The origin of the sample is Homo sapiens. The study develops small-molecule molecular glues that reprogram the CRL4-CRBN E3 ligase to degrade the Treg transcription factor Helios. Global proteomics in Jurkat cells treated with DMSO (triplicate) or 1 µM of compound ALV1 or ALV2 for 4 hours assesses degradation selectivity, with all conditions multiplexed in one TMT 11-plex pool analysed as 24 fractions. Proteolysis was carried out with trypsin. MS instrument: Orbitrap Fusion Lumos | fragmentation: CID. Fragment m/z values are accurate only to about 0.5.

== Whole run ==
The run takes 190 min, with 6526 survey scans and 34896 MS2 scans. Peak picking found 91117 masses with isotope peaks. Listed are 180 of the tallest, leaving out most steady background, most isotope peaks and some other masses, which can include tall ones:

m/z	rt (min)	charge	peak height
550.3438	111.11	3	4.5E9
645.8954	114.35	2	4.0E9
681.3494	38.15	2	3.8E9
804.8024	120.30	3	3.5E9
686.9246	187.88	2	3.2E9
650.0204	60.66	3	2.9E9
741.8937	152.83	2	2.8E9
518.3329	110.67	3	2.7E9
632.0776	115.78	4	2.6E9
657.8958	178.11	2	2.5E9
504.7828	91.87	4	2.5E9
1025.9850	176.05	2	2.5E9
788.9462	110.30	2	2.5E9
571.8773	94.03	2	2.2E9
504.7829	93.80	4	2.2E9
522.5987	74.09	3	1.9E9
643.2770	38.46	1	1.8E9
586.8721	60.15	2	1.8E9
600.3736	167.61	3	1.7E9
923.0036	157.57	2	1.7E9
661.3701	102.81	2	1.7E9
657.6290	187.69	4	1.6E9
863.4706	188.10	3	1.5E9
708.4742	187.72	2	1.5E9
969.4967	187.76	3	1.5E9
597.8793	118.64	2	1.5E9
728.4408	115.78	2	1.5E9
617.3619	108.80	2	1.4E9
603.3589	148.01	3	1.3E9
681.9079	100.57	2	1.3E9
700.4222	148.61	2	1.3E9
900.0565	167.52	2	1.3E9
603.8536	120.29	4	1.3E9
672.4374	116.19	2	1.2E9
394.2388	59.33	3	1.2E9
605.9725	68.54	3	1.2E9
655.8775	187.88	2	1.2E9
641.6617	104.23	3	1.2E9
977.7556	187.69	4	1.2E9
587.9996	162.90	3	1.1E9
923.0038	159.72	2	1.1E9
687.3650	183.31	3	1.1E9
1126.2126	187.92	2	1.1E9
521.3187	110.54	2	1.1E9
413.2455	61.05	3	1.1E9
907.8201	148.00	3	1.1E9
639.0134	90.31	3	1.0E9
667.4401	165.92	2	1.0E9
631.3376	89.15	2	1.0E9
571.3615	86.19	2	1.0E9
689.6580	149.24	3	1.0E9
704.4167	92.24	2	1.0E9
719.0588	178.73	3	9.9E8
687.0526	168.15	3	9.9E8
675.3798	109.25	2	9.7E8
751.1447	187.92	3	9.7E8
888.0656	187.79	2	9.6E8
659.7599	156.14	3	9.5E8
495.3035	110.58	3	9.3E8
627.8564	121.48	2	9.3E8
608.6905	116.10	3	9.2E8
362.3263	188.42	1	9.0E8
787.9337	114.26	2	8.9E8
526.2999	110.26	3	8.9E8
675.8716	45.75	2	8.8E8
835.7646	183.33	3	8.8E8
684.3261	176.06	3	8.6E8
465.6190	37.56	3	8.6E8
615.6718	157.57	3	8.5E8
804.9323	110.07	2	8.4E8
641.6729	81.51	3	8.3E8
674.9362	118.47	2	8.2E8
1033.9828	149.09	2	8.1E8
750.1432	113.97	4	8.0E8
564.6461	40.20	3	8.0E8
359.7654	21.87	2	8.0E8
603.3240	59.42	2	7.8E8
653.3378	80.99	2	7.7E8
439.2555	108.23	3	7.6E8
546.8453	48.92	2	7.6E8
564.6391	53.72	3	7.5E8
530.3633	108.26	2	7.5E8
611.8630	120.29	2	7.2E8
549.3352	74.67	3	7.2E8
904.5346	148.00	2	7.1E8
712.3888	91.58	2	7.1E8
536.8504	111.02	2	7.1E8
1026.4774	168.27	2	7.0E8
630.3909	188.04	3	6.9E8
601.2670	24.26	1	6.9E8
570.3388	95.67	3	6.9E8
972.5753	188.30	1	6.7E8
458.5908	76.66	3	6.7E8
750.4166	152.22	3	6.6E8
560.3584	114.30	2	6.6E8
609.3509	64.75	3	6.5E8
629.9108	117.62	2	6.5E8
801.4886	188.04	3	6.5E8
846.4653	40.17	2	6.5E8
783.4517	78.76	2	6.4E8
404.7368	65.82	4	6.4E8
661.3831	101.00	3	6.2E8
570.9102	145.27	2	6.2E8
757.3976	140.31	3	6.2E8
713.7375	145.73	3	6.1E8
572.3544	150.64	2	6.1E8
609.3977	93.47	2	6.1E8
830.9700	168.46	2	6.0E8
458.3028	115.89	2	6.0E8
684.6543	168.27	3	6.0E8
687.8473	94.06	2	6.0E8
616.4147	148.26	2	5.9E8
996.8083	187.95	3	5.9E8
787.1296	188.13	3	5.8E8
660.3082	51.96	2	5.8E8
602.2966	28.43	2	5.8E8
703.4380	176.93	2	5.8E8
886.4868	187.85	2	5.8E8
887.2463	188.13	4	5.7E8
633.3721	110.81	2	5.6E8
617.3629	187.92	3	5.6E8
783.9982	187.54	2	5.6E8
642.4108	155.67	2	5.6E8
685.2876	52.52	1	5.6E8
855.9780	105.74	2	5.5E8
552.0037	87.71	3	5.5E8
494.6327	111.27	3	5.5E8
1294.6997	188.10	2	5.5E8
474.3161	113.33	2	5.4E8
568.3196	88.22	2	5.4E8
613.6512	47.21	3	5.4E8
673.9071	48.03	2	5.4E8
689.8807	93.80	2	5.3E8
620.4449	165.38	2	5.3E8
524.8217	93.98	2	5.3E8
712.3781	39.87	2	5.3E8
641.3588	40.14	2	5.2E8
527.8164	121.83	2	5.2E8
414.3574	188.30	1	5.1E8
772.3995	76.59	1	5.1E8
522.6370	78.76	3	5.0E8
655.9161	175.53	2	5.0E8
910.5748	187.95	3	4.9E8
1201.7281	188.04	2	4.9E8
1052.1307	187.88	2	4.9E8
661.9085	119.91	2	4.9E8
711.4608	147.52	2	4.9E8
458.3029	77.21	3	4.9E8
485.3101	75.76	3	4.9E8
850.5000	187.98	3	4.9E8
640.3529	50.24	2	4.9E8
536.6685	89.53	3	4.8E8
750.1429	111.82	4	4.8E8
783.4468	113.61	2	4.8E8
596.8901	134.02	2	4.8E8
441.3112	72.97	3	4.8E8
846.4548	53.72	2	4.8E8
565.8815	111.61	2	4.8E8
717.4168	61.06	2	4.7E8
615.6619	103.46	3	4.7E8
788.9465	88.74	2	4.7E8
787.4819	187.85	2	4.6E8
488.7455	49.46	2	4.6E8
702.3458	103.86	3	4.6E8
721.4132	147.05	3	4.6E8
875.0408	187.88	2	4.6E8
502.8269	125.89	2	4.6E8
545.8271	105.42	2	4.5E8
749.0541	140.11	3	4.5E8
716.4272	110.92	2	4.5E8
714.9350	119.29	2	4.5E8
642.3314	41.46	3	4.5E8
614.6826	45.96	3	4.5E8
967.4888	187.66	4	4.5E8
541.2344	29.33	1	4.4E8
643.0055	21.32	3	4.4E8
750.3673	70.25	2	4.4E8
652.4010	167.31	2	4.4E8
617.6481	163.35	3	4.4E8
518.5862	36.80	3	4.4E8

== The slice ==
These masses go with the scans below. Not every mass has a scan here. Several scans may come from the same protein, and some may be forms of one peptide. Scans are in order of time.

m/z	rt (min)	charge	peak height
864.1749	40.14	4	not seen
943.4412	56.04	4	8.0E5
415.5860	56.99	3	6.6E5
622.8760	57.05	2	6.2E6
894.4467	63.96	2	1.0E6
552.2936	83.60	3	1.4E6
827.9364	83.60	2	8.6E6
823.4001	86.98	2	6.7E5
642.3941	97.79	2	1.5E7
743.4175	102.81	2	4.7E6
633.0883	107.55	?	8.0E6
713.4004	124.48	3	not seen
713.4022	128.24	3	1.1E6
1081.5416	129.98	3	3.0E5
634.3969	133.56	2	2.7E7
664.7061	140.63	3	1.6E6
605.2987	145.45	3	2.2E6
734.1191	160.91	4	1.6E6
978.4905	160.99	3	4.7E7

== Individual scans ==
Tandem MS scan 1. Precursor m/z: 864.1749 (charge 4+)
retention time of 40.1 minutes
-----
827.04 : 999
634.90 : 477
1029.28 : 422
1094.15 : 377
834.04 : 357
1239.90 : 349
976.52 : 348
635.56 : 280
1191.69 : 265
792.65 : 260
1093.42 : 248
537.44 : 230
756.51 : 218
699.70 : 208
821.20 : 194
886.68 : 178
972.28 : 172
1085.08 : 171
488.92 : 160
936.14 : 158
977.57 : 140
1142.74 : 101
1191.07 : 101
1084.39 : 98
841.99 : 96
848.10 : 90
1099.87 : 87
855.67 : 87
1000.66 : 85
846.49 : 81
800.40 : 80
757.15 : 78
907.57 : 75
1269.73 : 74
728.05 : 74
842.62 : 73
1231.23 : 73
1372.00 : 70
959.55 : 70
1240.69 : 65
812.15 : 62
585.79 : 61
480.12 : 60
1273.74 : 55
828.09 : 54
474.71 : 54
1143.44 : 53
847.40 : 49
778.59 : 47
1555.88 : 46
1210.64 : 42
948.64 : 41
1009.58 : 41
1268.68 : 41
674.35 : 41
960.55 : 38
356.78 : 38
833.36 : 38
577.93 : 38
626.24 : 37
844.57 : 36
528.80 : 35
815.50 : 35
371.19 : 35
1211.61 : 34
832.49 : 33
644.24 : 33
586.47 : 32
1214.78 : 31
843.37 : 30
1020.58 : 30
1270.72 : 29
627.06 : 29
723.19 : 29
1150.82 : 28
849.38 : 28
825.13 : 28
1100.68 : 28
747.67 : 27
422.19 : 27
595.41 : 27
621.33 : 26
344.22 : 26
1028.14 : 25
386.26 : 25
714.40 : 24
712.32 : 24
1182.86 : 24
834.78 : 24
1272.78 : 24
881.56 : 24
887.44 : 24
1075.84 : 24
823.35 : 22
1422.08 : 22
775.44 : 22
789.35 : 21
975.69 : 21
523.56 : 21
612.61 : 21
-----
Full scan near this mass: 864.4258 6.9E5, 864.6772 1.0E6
Top candidate: [TMT6plex]-RPQ[Deamidated]YSNPPVQGEVMEGADNQGAGEQGRPVR (possible, 50%); alternatively [TMT6plex]-RPQYSN[Deamidated]PPVQGEVMEGADNQGAGEQGRPVR (possible, 45%)
The fragments leave the site open.
From: Y-box-binding protein 1 (YBX1, P67809)
Explained peaks for the leading candidate:
827.04  y24^3+
634.90  y12^2+
1029.28  y20^2+
1239.90  y24^2+
976.52  b6
635.56  b9^2+
792.65  b12^2+
1093.42  b18^2+ or y21^2+
537.44  b7^2+
756.51  y15^2+
699.70  b10^2+
821.20  y16^2+
886.68  y17^2+
972.28  b15^2+
488.92  b6^2+
936.14  y18^2+
977.57  b6 isotope
1142.74  y22^2+
1191.07  y23^2+
841.99  b13^2+
1000.66  y19^2+ or b16^2+
1268.68  y12
371.19  y3
1214.78  b20^2+
386.26  b1
712.32  y6
775.44  b4

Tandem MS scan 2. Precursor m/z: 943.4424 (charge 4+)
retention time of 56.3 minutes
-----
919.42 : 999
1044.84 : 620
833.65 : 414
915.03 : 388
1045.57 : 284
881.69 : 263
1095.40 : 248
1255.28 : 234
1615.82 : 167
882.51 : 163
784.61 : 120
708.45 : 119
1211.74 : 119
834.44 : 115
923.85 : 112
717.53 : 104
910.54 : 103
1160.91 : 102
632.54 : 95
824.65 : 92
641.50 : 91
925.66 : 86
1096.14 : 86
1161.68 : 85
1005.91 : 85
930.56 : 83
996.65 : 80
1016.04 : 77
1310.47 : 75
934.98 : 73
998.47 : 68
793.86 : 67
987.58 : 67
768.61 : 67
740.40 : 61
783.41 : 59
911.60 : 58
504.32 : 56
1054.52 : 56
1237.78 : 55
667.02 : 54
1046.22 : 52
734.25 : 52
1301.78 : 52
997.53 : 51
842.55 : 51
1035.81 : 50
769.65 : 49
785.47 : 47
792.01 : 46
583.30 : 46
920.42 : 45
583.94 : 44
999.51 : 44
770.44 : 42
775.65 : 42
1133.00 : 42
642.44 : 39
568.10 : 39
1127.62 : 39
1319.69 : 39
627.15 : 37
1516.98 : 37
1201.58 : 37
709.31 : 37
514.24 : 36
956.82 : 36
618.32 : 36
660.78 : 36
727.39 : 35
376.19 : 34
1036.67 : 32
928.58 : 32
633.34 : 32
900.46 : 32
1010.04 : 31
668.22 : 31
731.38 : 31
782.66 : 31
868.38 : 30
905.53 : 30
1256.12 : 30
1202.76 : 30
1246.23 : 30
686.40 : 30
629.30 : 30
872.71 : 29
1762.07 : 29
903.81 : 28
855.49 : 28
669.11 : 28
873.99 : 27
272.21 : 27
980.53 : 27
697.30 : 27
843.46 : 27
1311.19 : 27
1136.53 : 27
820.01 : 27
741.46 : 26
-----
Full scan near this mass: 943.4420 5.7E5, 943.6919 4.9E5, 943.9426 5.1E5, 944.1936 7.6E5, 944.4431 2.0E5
Top candidate: [TMT6plex]-T[Phospho]NSDSALHQSTMTPTQPESFSSGSQDVHQK[TMT6plex] (possible, 40%); alternatively [TMT6plex]-TNS[Phospho]DSALHQSTMTPTQPESFSSGSQDVHQK[TMT6plex] (possible, 40%); alternatively [TMT6plex]-TNSDS[Phospho]ALHQSTMTPTQPESFSSGSQDVHQK[TMT6plex] (unlikely, 10%)
The fragments leave the site open.
From: CREB-regulated transcription coactivator 1 (CRTC1, Q6UUV9)
Explained peaks for the leading candidate:
919.42  precursor-H3PO4^4+
1044.84  y17^2+
881.69  y14^2+
1095.40  y18^2+
717.53  b11-H2O^2+
1160.91  y19^2+
632.54  b9^2+
641.50  y3
1005.91  b16^2+
998.47  b7
740.40  y4
504.32  y2
1301.78  y10
583.30  b9-H3PO4^2+
999.51  b7 isotope
642.44  y3 isotope
1127.62  y8
1516.98  b27-H3PO4^2+
514.24  b3-H3PO4
727.39  b4
376.19  y1
900.46  b7-H3PO4
868.38  b6-NH3
629.30  b4-H3PO4
855.49  y5
741.46  y4 isotope

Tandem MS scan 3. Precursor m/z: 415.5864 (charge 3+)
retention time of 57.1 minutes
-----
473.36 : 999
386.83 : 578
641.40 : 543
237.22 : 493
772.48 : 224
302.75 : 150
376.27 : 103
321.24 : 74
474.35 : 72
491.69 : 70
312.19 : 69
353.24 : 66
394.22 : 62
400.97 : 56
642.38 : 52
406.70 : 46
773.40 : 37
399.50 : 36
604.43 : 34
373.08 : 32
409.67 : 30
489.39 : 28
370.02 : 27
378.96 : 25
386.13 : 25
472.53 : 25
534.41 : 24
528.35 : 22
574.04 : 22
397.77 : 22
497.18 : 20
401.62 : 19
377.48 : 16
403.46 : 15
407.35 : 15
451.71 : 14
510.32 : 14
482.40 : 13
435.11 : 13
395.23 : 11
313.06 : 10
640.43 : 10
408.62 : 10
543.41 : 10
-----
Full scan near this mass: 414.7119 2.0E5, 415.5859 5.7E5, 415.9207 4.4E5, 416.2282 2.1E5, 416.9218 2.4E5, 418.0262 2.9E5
Top candidate: [TMT6plex]-NPSLMPK[TMT6plex] (probable, 95%)
From: FACT complex subunit SPT16 (SUPT16H, Q9Y5B9)
Explained peaks:
473.36  y2
386.83  b5^2+
641.40  b4
237.22  y2^2+
772.48  b5
302.75  y3^2+
376.27  y1
321.24  b4^2+
474.35  y2 isotope
312.19  b4-H2O^2+
642.38  b4 isotope
773.40  b5 isotope
604.43  y3
528.35  b3

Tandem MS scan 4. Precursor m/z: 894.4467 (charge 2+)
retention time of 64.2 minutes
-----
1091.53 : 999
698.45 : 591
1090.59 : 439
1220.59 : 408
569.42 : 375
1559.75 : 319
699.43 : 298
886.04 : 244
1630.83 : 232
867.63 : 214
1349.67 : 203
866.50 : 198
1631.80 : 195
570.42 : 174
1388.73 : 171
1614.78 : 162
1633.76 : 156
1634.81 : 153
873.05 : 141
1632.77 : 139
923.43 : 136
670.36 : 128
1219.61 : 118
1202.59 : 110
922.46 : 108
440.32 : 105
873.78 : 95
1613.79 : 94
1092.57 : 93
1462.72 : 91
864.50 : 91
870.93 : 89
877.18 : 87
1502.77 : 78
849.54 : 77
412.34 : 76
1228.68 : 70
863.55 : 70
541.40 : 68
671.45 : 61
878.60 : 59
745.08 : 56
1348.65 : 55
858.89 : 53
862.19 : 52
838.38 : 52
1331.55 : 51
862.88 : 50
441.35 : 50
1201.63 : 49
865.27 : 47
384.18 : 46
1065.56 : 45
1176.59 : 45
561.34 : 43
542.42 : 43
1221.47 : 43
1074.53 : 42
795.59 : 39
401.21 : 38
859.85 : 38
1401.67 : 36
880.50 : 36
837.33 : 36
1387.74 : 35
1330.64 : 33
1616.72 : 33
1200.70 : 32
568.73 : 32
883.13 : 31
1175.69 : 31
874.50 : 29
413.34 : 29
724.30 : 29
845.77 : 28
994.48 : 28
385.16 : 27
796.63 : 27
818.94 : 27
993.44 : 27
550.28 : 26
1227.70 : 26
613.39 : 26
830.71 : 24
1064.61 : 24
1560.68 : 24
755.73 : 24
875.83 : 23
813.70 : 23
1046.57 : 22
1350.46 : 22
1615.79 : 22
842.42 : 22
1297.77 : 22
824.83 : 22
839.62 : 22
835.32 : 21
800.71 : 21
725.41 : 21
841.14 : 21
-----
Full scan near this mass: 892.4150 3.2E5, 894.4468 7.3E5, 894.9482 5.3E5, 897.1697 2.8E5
Top candidate: [TMT6plex]-PLEEPAPTYC[Carbamidomethyl]PER (confident, 99%)
From: Probable ATP-dependent RNA helicase DHX37 (DHX37, Q8IY37)
Explained peaks:
698.45  b4
1090.59  y9
569.42  b3
699.43  b4 isotope
866.50  b6
570.42  b3 isotope
670.36  a4
1219.61  y10
1202.59  y10-NH3
922.46  y7
440.32  b2
1613.79  b12
412.34  a2
541.40  a3
1348.65  y11
1201.63  y10-H2O
561.34  y4
795.59  b5
401.21  y3
1387.74  b10
1330.64  y11-H2O
724.30  y5
993.44  y8
1227.70  b9
1064.61  b8
1046.57  b8-H2O

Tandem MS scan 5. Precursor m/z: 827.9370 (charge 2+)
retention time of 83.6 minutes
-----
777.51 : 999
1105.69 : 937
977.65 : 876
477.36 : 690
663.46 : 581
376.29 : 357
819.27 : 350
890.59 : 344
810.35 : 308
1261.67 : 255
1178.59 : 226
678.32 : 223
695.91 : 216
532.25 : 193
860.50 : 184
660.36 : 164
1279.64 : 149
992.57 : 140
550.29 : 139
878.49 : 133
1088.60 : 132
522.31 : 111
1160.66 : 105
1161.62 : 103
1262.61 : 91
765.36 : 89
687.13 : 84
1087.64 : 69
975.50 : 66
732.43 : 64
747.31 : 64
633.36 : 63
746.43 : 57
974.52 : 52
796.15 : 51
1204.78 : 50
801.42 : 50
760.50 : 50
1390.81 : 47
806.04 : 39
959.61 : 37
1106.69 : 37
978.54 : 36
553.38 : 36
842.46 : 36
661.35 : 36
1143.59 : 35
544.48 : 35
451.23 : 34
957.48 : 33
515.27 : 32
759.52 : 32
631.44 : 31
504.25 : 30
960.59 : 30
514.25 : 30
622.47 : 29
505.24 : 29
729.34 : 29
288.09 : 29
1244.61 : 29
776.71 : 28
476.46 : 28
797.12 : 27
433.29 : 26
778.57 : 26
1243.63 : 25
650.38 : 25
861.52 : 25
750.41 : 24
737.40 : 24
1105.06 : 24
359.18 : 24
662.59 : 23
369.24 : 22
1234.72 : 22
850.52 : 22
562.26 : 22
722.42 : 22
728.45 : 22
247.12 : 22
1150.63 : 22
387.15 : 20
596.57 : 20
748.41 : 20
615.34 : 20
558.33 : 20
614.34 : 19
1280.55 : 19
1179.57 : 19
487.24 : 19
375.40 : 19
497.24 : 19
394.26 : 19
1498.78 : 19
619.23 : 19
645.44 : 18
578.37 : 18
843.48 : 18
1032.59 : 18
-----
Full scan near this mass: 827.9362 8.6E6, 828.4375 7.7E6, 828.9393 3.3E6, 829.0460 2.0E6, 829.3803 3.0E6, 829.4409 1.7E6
Top candidate: YTEGVQSLNWTK[TMT6plex] (confident, 99%)
From: FACT complex subunit SPT16 (SUPT16H, Q9Y5B9)
Explained peaks:
777.51  y4
1105.69  y7
977.65  y6
477.36  y2
663.46  y3
376.29  y1
819.27  precursor-H2O^2+
890.59  y5
1261.67  y9 or b11-H2O
1178.59  b10
678.32  b6
695.91  y10^2+
532.25  b5-H2O
860.50  b8-H2O
660.36  b6-H2O
1279.64  b11
992.57  b9
550.29  b5
878.49  b8
1088.60  y7-NH3
522.31  a5
1160.66  b10-H2O
765.36  b7
687.13  y10-H2O^2+
1087.64  y7-H2O
975.50  b9-NH3
747.31  b7-H2O
746.43  y11^2+
974.52  b9-H2O
1204.78  y8
760.50  y4-NH3
1390.81  y10
959.61  y6-H2O
1106.69  y7 isotope
978.54  y6 isotope
553.38  y7^2+
451.23  b4
759.52  y4-H2O
631.44  y9^2+
433.29  b4-H2O
778.57  y4 isotope
650.38  a6
850.52  a8
247.12  b2-H2O
1150.63  a10
1280.55  b11 isotope
1179.57  b10 isotope
645.44  y3-H2O

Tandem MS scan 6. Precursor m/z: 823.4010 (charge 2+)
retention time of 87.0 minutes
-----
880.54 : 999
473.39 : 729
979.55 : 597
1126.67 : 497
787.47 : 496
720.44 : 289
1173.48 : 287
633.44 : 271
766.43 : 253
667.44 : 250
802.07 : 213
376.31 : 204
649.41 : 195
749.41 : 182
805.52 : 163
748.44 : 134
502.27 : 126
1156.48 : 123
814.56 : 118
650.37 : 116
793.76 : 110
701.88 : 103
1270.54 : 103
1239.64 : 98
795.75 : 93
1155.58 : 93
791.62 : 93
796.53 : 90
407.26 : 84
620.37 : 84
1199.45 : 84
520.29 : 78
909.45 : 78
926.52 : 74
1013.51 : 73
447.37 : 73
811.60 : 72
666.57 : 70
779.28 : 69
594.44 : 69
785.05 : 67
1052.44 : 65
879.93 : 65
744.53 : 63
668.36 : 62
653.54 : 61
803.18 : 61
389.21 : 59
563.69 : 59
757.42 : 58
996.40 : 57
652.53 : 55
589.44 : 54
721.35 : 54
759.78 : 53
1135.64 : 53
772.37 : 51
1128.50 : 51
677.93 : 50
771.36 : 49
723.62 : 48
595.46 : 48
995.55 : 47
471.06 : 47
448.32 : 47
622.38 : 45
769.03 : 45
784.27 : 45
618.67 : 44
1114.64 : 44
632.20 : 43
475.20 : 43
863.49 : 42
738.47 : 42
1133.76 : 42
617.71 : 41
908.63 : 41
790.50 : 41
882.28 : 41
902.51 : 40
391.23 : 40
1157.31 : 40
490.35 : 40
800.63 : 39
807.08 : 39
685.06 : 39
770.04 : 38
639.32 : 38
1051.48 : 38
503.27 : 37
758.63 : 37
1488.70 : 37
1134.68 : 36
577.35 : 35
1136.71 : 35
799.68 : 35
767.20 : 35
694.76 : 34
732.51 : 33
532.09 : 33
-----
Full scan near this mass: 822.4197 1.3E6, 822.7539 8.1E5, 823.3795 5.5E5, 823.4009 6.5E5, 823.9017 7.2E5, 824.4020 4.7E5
Top candidate: ENYLFVC[Carbamidomethyl]SC[Carbamidomethyl]PK[TMT6plex] (confident, 99%)
From: Protein-lysine N-trimethyltransferase SMYD5 (SMYD5, Q6GMV2)
Explained peaks:
880.54  y5
473.39  y2
979.55  y6
1126.67  y7
720.44  y4
1173.48  b9
633.44  y3
766.43  b6
667.44  b5
376.31  y1
649.41  b5-H2O
749.41  b6-NH3
748.44  b6-H2O
502.27  b4-H2O
1156.48  b9-NH3
814.56  precursor-H2O^2+
701.88  y9^2+
1270.54  b10
1239.64  y8
1155.58  b9-H2O
407.26  b3
620.37  y8^2+
520.29  b4
909.45  b7-NH3
926.52  b7
1013.51  b8
668.36  b5 isotope
389.21  b3-H2O
996.40  b8-NH3
721.35  y4 isotope
995.55  b8-H2O
863.49  y5-NH3
738.47  a6
1157.31  b9-NH3 isotope
490.35  y6^2+
639.32  a5

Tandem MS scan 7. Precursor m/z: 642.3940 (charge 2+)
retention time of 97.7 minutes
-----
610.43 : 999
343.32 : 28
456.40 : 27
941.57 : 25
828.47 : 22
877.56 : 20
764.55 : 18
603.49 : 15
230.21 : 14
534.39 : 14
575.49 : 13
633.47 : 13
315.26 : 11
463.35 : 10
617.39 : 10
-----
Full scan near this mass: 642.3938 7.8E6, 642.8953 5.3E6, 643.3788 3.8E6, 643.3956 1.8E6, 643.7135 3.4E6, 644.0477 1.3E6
Top candidate: [TMT6plex]-IIFM[Oxidation]ASK[TMT6plex] (probable, 90%)
From: FACT complex subunit SPT16 (SUPT16H, Q9Y5B9)
Explained peaks:
343.32  b1
456.40  b2
941.57  y6
828.47  y5
603.49  b3
534.39  y3
575.49  a3
315.26  a1
463.35  y2

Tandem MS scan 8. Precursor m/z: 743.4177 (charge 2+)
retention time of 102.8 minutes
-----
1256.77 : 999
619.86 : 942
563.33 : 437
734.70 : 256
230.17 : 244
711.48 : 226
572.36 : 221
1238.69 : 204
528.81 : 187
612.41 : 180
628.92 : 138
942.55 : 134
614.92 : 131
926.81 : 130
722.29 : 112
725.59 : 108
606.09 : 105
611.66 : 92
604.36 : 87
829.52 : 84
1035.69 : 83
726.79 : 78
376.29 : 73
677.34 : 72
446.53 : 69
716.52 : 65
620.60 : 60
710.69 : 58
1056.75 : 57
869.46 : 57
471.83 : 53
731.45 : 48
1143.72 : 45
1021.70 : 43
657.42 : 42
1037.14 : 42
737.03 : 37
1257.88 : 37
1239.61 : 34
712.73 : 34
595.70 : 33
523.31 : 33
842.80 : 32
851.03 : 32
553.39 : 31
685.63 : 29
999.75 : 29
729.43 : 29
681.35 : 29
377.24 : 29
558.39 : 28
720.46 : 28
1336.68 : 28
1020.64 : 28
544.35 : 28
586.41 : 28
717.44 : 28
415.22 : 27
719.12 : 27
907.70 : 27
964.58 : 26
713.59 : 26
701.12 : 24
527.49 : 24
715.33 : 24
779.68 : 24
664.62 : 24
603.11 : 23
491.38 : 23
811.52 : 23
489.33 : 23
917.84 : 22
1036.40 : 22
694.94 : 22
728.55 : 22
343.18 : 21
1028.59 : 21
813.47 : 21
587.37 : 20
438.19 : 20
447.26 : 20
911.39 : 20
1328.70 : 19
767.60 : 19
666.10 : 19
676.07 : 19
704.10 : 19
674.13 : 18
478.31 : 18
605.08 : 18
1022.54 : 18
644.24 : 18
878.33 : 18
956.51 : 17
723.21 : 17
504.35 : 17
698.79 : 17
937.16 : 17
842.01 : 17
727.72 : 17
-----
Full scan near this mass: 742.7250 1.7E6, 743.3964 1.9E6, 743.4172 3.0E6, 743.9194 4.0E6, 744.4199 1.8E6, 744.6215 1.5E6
Top candidate: [TMT6plex]-VSHYIINSLPN (confident, 99%)
From: Crk-like protein (CRKL, P46109)
Explained peaks:
1256.77  b9
619.86  b9-H2O^2+
563.33  b8-H2O^2+
734.70  precursor-H2O^2+
230.17  y2
572.36  b8^2+
1238.69  b9-H2O
528.81  b7^2+
628.92  b9^2+
942.55  b6
829.52  b5
716.52  b4
1056.75  b7
1143.72  b8
657.42  y6
1257.88  b9 isotope
553.39  b3
544.35  y5
717.44  b4 isotope
811.52  b5-H2O
343.18  y3

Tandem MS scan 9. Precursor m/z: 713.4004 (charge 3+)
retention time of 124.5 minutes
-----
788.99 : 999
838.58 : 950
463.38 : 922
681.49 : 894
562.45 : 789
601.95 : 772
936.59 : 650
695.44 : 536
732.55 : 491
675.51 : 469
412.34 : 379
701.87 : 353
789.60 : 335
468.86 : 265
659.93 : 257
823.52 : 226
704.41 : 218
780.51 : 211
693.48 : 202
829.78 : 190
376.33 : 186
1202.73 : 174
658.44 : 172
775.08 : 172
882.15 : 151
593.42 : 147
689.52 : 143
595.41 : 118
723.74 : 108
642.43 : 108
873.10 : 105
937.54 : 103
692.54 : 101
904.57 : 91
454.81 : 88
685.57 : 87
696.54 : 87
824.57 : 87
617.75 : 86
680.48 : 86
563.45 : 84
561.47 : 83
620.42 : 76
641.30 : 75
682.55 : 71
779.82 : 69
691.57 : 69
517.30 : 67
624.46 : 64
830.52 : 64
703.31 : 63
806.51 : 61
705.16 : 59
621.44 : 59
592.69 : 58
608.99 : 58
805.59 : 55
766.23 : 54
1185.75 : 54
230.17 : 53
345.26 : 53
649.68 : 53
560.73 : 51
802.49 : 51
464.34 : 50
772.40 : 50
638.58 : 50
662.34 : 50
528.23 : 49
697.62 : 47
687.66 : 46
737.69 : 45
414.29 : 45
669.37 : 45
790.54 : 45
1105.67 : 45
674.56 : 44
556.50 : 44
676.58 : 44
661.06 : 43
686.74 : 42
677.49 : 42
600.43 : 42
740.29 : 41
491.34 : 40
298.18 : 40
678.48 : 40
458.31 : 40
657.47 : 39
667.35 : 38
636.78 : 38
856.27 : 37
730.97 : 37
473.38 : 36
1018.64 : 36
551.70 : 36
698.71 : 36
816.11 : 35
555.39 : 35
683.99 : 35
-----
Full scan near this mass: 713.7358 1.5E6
Top candidate: [TMT6plex]-DIHLDLPSNNN[Deamidated]LVSK[TMT6plex] (likely, 70%); alternatively [TMT6plex]-DIHLDLPSNN[Deamidated]NLVSK[TMT6plex] (unlikely, 30%)
The fragments leave the site open.
From: Protein SON (SON, P18583)
Explained peaks for the leading candidate:
788.99  b12^2+
838.58  b13^2+
463.38  y2
562.45  y3
601.95  y9^2+
936.59  b6
732.55  b11^2+
675.51  y4
412.34  b5^2+
468.86  b6^2+
823.52  b5
376.33  y1
1202.73  y9
658.44  y10^2+
882.15  b14^2+
595.41  b3
873.10  b14-H2O^2+
937.54  b6 isotope
904.57  y6
824.57  b5 isotope
617.75  b9^2+
680.48  a4
563.45  y3 isotope
345.26  b1
464.34  y2 isotope
1105.67  y8
676.58  y4 isotope
458.31  b2
657.47  y4-H2O
1018.64  y7

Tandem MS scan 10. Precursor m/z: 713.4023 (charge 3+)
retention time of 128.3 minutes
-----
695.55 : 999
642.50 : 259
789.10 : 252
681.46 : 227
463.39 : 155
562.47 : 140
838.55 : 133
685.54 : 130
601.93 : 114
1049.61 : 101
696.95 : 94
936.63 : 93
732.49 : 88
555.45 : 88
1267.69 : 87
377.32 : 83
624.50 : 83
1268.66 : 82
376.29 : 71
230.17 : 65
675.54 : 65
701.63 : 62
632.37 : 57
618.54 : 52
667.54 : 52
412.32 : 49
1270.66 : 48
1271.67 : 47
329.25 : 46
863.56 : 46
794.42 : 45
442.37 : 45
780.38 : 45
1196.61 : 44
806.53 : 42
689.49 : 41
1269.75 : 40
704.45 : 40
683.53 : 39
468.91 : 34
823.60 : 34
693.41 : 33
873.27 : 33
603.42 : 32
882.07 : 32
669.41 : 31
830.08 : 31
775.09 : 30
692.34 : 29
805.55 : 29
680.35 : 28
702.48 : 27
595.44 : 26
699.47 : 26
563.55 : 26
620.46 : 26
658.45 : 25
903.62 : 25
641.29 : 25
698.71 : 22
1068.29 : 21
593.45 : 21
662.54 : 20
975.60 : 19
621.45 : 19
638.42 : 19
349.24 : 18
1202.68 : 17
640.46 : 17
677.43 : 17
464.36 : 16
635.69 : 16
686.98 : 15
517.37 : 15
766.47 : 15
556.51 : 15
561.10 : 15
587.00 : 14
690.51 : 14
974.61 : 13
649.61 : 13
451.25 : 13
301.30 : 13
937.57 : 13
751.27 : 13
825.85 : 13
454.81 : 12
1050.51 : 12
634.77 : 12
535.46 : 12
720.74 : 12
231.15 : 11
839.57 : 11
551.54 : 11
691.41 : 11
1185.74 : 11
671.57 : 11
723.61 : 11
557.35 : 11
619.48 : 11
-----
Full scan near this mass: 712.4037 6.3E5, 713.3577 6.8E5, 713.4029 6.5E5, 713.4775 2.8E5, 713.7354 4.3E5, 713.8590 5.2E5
Top candidate: [TMT6plex]-DIHLDLPSN[Deamidated]NNLVSK[TMT6plex] (possible, 55%); alternatively [TMT6plex]-DIHLDLPSNNN[Deamidated]LVSK[TMT6plex] (unlikely, 30%); alternatively [TMT6plex]-DIHLDLPSNN[Deamidated]NLVSK[TMT6plex] (unlikely, 5%)
The fragments leave the site open.
From: Protein SON (SON, P18583)
Explained peaks for the leading candidate:
789.10  b12^2+
463.39  y2
562.47  y3
838.55  b13^2+
601.93  y9^2+
936.63  b6
732.49  b11^2+
376.29  y1
618.54  b9^2+
412.32  b5^2+
468.91  b6^2+
823.60  b5
882.07  b14^2+
805.55  b5-H2O
595.44  b3
563.55  y3 isotope
903.62  y6
464.36  y2 isotope
937.57  b6 isotope

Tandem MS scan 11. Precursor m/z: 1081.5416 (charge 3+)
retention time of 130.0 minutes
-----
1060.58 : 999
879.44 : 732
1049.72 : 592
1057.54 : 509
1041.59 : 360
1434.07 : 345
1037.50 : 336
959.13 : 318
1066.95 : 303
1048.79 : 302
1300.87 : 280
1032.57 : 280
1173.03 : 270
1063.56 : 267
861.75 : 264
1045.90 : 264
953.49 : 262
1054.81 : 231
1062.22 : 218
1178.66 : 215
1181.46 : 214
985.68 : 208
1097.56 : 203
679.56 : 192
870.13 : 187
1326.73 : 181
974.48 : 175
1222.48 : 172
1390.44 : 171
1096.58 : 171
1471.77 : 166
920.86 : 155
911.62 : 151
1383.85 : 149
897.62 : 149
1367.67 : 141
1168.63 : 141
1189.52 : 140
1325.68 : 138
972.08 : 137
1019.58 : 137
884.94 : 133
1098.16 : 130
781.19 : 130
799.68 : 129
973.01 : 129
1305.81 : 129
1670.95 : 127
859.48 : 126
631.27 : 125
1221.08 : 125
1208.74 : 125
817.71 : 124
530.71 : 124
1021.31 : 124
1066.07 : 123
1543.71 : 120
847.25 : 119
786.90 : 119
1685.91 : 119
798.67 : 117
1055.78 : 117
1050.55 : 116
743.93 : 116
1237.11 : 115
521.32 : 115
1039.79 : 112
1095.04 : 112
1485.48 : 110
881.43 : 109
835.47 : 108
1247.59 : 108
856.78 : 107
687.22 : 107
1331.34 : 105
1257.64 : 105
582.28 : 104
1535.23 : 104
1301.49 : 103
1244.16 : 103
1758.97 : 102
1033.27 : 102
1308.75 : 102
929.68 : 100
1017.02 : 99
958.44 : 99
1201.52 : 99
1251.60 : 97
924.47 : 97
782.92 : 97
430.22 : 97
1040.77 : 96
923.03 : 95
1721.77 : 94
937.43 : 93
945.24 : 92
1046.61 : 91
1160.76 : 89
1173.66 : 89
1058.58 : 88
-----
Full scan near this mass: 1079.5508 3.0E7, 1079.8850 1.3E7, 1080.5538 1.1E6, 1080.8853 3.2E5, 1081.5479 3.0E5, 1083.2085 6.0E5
Top candidate: [TMT6plex]-VSGPSSDC[Carbamidomethyl]GSHGQASITTDDGVVFQFK[TMT6plex] isolated at M+1 (probable, 90%)
From: E3 ubiquitin-protein ligase MYCBP2 (MYCBP2, O75592)
Explained peaks:
1434.07  b26^2+
1037.50  b19^2+
1173.03  b22^2+
679.56  b12^2+
870.13  b16-H2O^2+ or y14-H2O^2+
1222.48  b23^2+
897.62  y5
1367.67  y10-NH3
1168.63  y8
1019.58  b8
859.48  b7
1685.91  y13
1095.04  b20^2+
929.68  b17^2+

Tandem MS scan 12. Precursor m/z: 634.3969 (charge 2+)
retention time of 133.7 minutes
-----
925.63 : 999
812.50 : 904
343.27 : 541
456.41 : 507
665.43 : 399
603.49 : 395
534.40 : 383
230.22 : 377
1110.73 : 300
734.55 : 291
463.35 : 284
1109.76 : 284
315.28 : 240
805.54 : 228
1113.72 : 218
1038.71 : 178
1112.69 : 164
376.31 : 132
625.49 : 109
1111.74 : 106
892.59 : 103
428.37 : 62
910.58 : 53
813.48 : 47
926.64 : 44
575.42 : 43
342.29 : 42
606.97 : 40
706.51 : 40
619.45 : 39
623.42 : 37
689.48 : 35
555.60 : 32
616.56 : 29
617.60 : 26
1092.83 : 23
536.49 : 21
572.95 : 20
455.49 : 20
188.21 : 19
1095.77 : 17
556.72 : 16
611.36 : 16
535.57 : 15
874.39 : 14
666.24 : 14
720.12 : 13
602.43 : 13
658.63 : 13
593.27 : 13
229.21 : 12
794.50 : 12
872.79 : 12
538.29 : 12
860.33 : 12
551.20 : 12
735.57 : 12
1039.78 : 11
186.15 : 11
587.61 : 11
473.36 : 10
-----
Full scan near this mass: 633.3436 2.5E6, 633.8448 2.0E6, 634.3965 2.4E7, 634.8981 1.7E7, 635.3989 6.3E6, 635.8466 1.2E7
Relative to scan 7, this peptide measures about 15.99 Da lighter. Shared peaks include scan 7's b1, b2, b3, y2 and y3. Moved by the same mass: that scan's y5 to 812.50, y6 to 925.63.
Top candidate: [TMT6plex]-IIFMASK[TMT6plex] (confident, 99%)
From: FACT complex subunit SPT16 (SUPT16H, Q9Y5B9)
Explained peaks:
925.63  y6
812.50  y5
343.27  b1
456.41  b2
665.43  y4
603.49  b3
534.40  y3
734.55  b4
463.35  y2
315.28  a1
805.54  b5
376.31  y1
625.49  precursor-H2O^2+
892.59  b6
428.37  a2
813.48  y5 isotope
926.64  y6 isotope
575.42  a3
706.51  a4
535.57  y3 isotope
666.24  y4 isotope
735.57  b4 isotope

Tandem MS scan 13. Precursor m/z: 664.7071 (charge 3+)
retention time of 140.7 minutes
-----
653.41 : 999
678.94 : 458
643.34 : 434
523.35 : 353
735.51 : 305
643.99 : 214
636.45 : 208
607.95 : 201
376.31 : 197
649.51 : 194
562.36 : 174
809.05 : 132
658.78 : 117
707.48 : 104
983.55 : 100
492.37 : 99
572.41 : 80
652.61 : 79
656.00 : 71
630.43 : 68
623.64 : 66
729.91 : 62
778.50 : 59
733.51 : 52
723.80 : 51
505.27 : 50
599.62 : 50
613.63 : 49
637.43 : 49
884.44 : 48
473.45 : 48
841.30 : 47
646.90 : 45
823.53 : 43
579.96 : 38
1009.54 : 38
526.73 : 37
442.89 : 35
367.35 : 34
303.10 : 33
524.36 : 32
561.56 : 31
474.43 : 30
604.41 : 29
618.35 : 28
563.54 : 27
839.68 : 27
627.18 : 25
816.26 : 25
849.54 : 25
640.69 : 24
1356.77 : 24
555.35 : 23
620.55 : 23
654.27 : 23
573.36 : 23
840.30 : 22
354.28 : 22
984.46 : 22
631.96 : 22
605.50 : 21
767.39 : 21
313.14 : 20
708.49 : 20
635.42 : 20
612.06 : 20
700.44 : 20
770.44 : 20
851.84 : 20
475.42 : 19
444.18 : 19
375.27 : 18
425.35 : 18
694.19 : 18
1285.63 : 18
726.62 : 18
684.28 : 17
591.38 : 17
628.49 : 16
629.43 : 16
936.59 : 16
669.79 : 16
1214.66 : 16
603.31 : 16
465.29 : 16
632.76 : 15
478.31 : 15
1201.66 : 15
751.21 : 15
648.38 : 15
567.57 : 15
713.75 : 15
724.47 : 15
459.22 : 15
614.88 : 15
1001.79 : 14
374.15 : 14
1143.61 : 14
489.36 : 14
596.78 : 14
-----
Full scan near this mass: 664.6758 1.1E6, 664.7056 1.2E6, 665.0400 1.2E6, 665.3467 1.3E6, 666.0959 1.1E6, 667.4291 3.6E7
Top candidate: [TMT6plex]-ELANLGGVC[Carbamidomethyl]AAALM[Oxidation]K[TMT6plex] (confident, 99%)
From: E3 ubiquitin-protein ligase MYCBP2 (MYCBP2, O75592)
Explained peaks:
678.94  b12^2+
643.34  b11^2+
523.35  y2
735.51  b13^2+
636.45  y3
607.95  b10^2+
376.31  y1
809.05  b14^2+
658.78  precursor-H2O^3+
707.48  y4
983.55  b8
492.37  b8^2+
572.41  b9^2+
778.50  y5
637.43  y3 isotope
1009.54  y7
442.89  b7^2+
524.36  y2 isotope
849.54  y6
1356.77  b12
354.28  y4^2+
984.46  b8 isotope
708.49  y4 isotope
612.06  y10^2+
1214.66  b10
1143.61  b9

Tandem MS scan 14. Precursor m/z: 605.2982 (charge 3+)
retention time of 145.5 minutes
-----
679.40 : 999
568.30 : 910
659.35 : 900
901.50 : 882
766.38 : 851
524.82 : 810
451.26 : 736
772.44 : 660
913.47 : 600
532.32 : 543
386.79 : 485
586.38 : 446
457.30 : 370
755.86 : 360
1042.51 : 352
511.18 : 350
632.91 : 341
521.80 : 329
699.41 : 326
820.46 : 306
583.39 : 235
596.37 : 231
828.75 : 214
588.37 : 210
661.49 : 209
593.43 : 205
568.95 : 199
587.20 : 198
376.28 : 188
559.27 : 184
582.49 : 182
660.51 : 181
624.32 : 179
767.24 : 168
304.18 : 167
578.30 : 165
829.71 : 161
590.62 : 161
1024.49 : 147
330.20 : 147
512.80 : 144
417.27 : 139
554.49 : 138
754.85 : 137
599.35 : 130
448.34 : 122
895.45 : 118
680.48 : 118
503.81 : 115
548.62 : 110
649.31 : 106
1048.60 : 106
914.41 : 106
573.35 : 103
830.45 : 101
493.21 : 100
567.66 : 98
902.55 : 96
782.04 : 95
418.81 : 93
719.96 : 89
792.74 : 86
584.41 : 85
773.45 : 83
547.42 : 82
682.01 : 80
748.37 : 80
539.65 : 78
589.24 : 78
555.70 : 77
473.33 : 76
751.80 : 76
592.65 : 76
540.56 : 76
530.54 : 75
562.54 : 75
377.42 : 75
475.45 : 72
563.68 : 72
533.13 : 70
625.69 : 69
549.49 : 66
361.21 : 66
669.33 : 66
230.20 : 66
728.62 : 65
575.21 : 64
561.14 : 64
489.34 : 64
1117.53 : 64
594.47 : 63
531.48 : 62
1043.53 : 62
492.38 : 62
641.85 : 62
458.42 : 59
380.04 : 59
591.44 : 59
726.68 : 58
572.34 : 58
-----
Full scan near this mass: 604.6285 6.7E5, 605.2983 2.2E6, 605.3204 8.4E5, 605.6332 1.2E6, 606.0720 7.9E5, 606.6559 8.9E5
Top candidate: [TMT6plex]-DNEAIEFSFDLER (confident, 99%)
From: Serine/threonine-protein kinase WNK1 (WNK1, Q9H4A3)
Explained peaks:
679.40  y5
568.30  b8^2+
659.35  b4
901.50  b6
766.38  y6
524.82  b7^2+
451.26  b6^2+
772.44  b5
913.47  y7
532.32  y4
457.30  y7^2+
755.86  b11^2+
1042.51  y8
632.91  b9-H2O^2+
521.80  y8^2+
699.41  b10^2+
820.46  b12^2+
588.37  b3
559.27  b8-H2O^2+
660.51  b4 isotope
767.24  y6 isotope
304.18  y2
578.30  y9^2+
1024.49  y8-H2O
417.27  y3
599.35  precursor-H2O^3+
895.45  y7-H2O
680.48  y5 isotope
1048.60  b7
914.41  y7 isotope
902.55  b6 isotope
773.45  b5 isotope
748.37  y6-H2O
589.24  b3 isotope
533.13  y4 isotope
1117.53  b8-H2O
1043.53  y8 isotope
641.85  b9^2+

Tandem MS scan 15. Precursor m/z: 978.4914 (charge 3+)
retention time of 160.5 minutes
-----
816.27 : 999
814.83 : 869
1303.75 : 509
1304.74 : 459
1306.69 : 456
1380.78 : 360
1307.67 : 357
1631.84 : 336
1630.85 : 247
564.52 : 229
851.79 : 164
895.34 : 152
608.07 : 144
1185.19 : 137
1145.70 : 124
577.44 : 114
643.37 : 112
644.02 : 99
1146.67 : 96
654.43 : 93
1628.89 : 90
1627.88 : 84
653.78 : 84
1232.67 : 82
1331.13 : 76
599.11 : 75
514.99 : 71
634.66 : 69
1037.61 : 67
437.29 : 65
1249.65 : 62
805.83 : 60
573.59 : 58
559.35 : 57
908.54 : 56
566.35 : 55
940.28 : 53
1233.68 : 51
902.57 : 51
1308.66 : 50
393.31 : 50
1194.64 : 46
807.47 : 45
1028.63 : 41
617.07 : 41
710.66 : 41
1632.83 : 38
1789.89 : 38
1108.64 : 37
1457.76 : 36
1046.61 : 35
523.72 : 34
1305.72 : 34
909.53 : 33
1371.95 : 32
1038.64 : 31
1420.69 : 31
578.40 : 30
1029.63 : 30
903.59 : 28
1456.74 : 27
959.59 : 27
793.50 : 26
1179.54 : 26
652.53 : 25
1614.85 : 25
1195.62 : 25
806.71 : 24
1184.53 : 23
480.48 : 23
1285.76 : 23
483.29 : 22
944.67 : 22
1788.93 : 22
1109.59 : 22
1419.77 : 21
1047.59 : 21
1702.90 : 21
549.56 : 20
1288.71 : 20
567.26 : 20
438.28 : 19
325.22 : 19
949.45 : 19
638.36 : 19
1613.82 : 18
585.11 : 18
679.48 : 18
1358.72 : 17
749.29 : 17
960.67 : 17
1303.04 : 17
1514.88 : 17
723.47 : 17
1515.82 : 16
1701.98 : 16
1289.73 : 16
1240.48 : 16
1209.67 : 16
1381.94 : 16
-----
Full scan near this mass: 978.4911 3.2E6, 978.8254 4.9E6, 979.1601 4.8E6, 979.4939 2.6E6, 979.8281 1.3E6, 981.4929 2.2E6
Top candidate: [TMT6plex]-YPSPPMGSVSAPNLPTAEDNLEYVR (confident, 99%)
From: Crk-like protein (CRKL, P46109)
Explained peaks:
816.27  y14^2+
814.83  b14^2+
1303.75  b11
1304.74  b11 isotope
1306.69  y11
1307.67  y11 isotope
1630.85  y14
851.79  y15^2+
895.34  y16^2+
1145.70  b9
577.44  b3
1146.67  b9 isotope
1628.89  b14 isotope
1627.88  b14
653.78  y11^2+
1232.67  b10
1037.61  y8
437.29  y3
559.35  b3-H2O
908.54  y7
566.35  y4
1233.68  b10 isotope
902.57  b6
393.31  b1
1028.63  b8-H2O
1108.64  y9
1046.61  b8
909.53  y7 isotope
1038.64  y8 isotope
578.40  b3 isotope
1029.63  b8-H2O isotope
903.59  b6 isotope
959.59  b7
793.50  y6
1285.76  b11-H2O
944.67  y17^2+
1788.93  y16
1109.59  y9 isotope
1419.77  y12
1047.59  b8 isotope
1702.90  y15 isotope
567.26  y4 isotope
438.28  y3 isotope
960.67  b7 isotope
1514.88  b13
1701.98  y15
1209.67  y10

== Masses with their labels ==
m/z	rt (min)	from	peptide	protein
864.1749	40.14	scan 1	[TMT6plex]-RPQ[Deamidated]YSNPPVQGEVMEGADNQGAGEQGRPVR (site uncertain)	YBX1
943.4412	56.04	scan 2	[TMT6plex]-T[Phospho]NSDSALHQSTMTPTQPESFSSGSQDVHQK[TMT6plex] (site uncertain)	CRTC1
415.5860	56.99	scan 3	[TMT6plex]-NPSLMPK[TMT6plex]	SUPT16H
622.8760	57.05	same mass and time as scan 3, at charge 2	[TMT6plex]-NPSLMPK[TMT6plex]	SUPT16H
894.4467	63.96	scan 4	[TMT6plex]-PLEEPAPTYC[Carbamidomethyl]PER	DHX37
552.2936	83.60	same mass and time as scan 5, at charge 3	YTEGVQSLNWTK[TMT6plex]	SUPT16H
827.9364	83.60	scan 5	YTEGVQSLNWTK[TMT6plex]	SUPT16H
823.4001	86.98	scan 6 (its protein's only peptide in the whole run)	ENYLFVC[Carbamidomethyl]SC[Carbamidomethyl]PK[TMT6plex]	SMYD5 (rests on one peptide)
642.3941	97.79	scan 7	[TMT6plex]-IIFM[Oxidation]ASK[TMT6plex]	SUPT16H
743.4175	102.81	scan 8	[TMT6plex]-VSHYIINSLPN	CRKL
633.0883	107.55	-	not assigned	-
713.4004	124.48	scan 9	[TMT6plex]-DIHLDLPSNNN[Deamidated]LVSK[TMT6plex] (site uncertain)	SON
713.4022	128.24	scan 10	[TMT6plex]-DIHLDLPSN[Deamidated]NNLVSK[TMT6plex] (site uncertain)	SON
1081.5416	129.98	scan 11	[TMT6plex]-VSGPSSDC[Carbamidomethyl]GSHGQASITTDDGVVFQFK[TMT6plex] isolated at M+1	MYCBP2
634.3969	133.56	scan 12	[TMT6plex]-IIFMASK[TMT6plex]	SUPT16H
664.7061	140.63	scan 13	[TMT6plex]-ELANLGGVC[Carbamidomethyl]AAALM[Oxidation]K[TMT6plex]	MYCBP2
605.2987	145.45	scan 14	[TMT6plex]-DNEAIEFSFDLER	WNK1
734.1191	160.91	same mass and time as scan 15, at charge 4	[TMT6plex]-YPSPPMGSVSAPNLPTAEDNLEYVR	CRKL
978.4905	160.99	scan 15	[TMT6plex]-YPSPPMGSVSAPNLPTAEDNLEYVR	CRKL

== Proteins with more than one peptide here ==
- Scans 3, 5, 7 and 12: 3 peptides of FACT complex subunit SPT16 (SUPT16H, Q9Y5B9). These scans cover residues 73-79, 514-520 and 893-904 of its 1047 residues.
- Scans 8 and 15: 2 peptides of Crk-like protein (CRKL, P46109). These scans cover residues 58-68 and 105-129 of its 303 residues.
- Scans 11 and 13: 2 peptides of E3 ubiquitin-protein ligase MYCBP2 (MYCBP2, O75592). These scans cover residues 1337-1363 and 2161-2175 of its 4678 residues.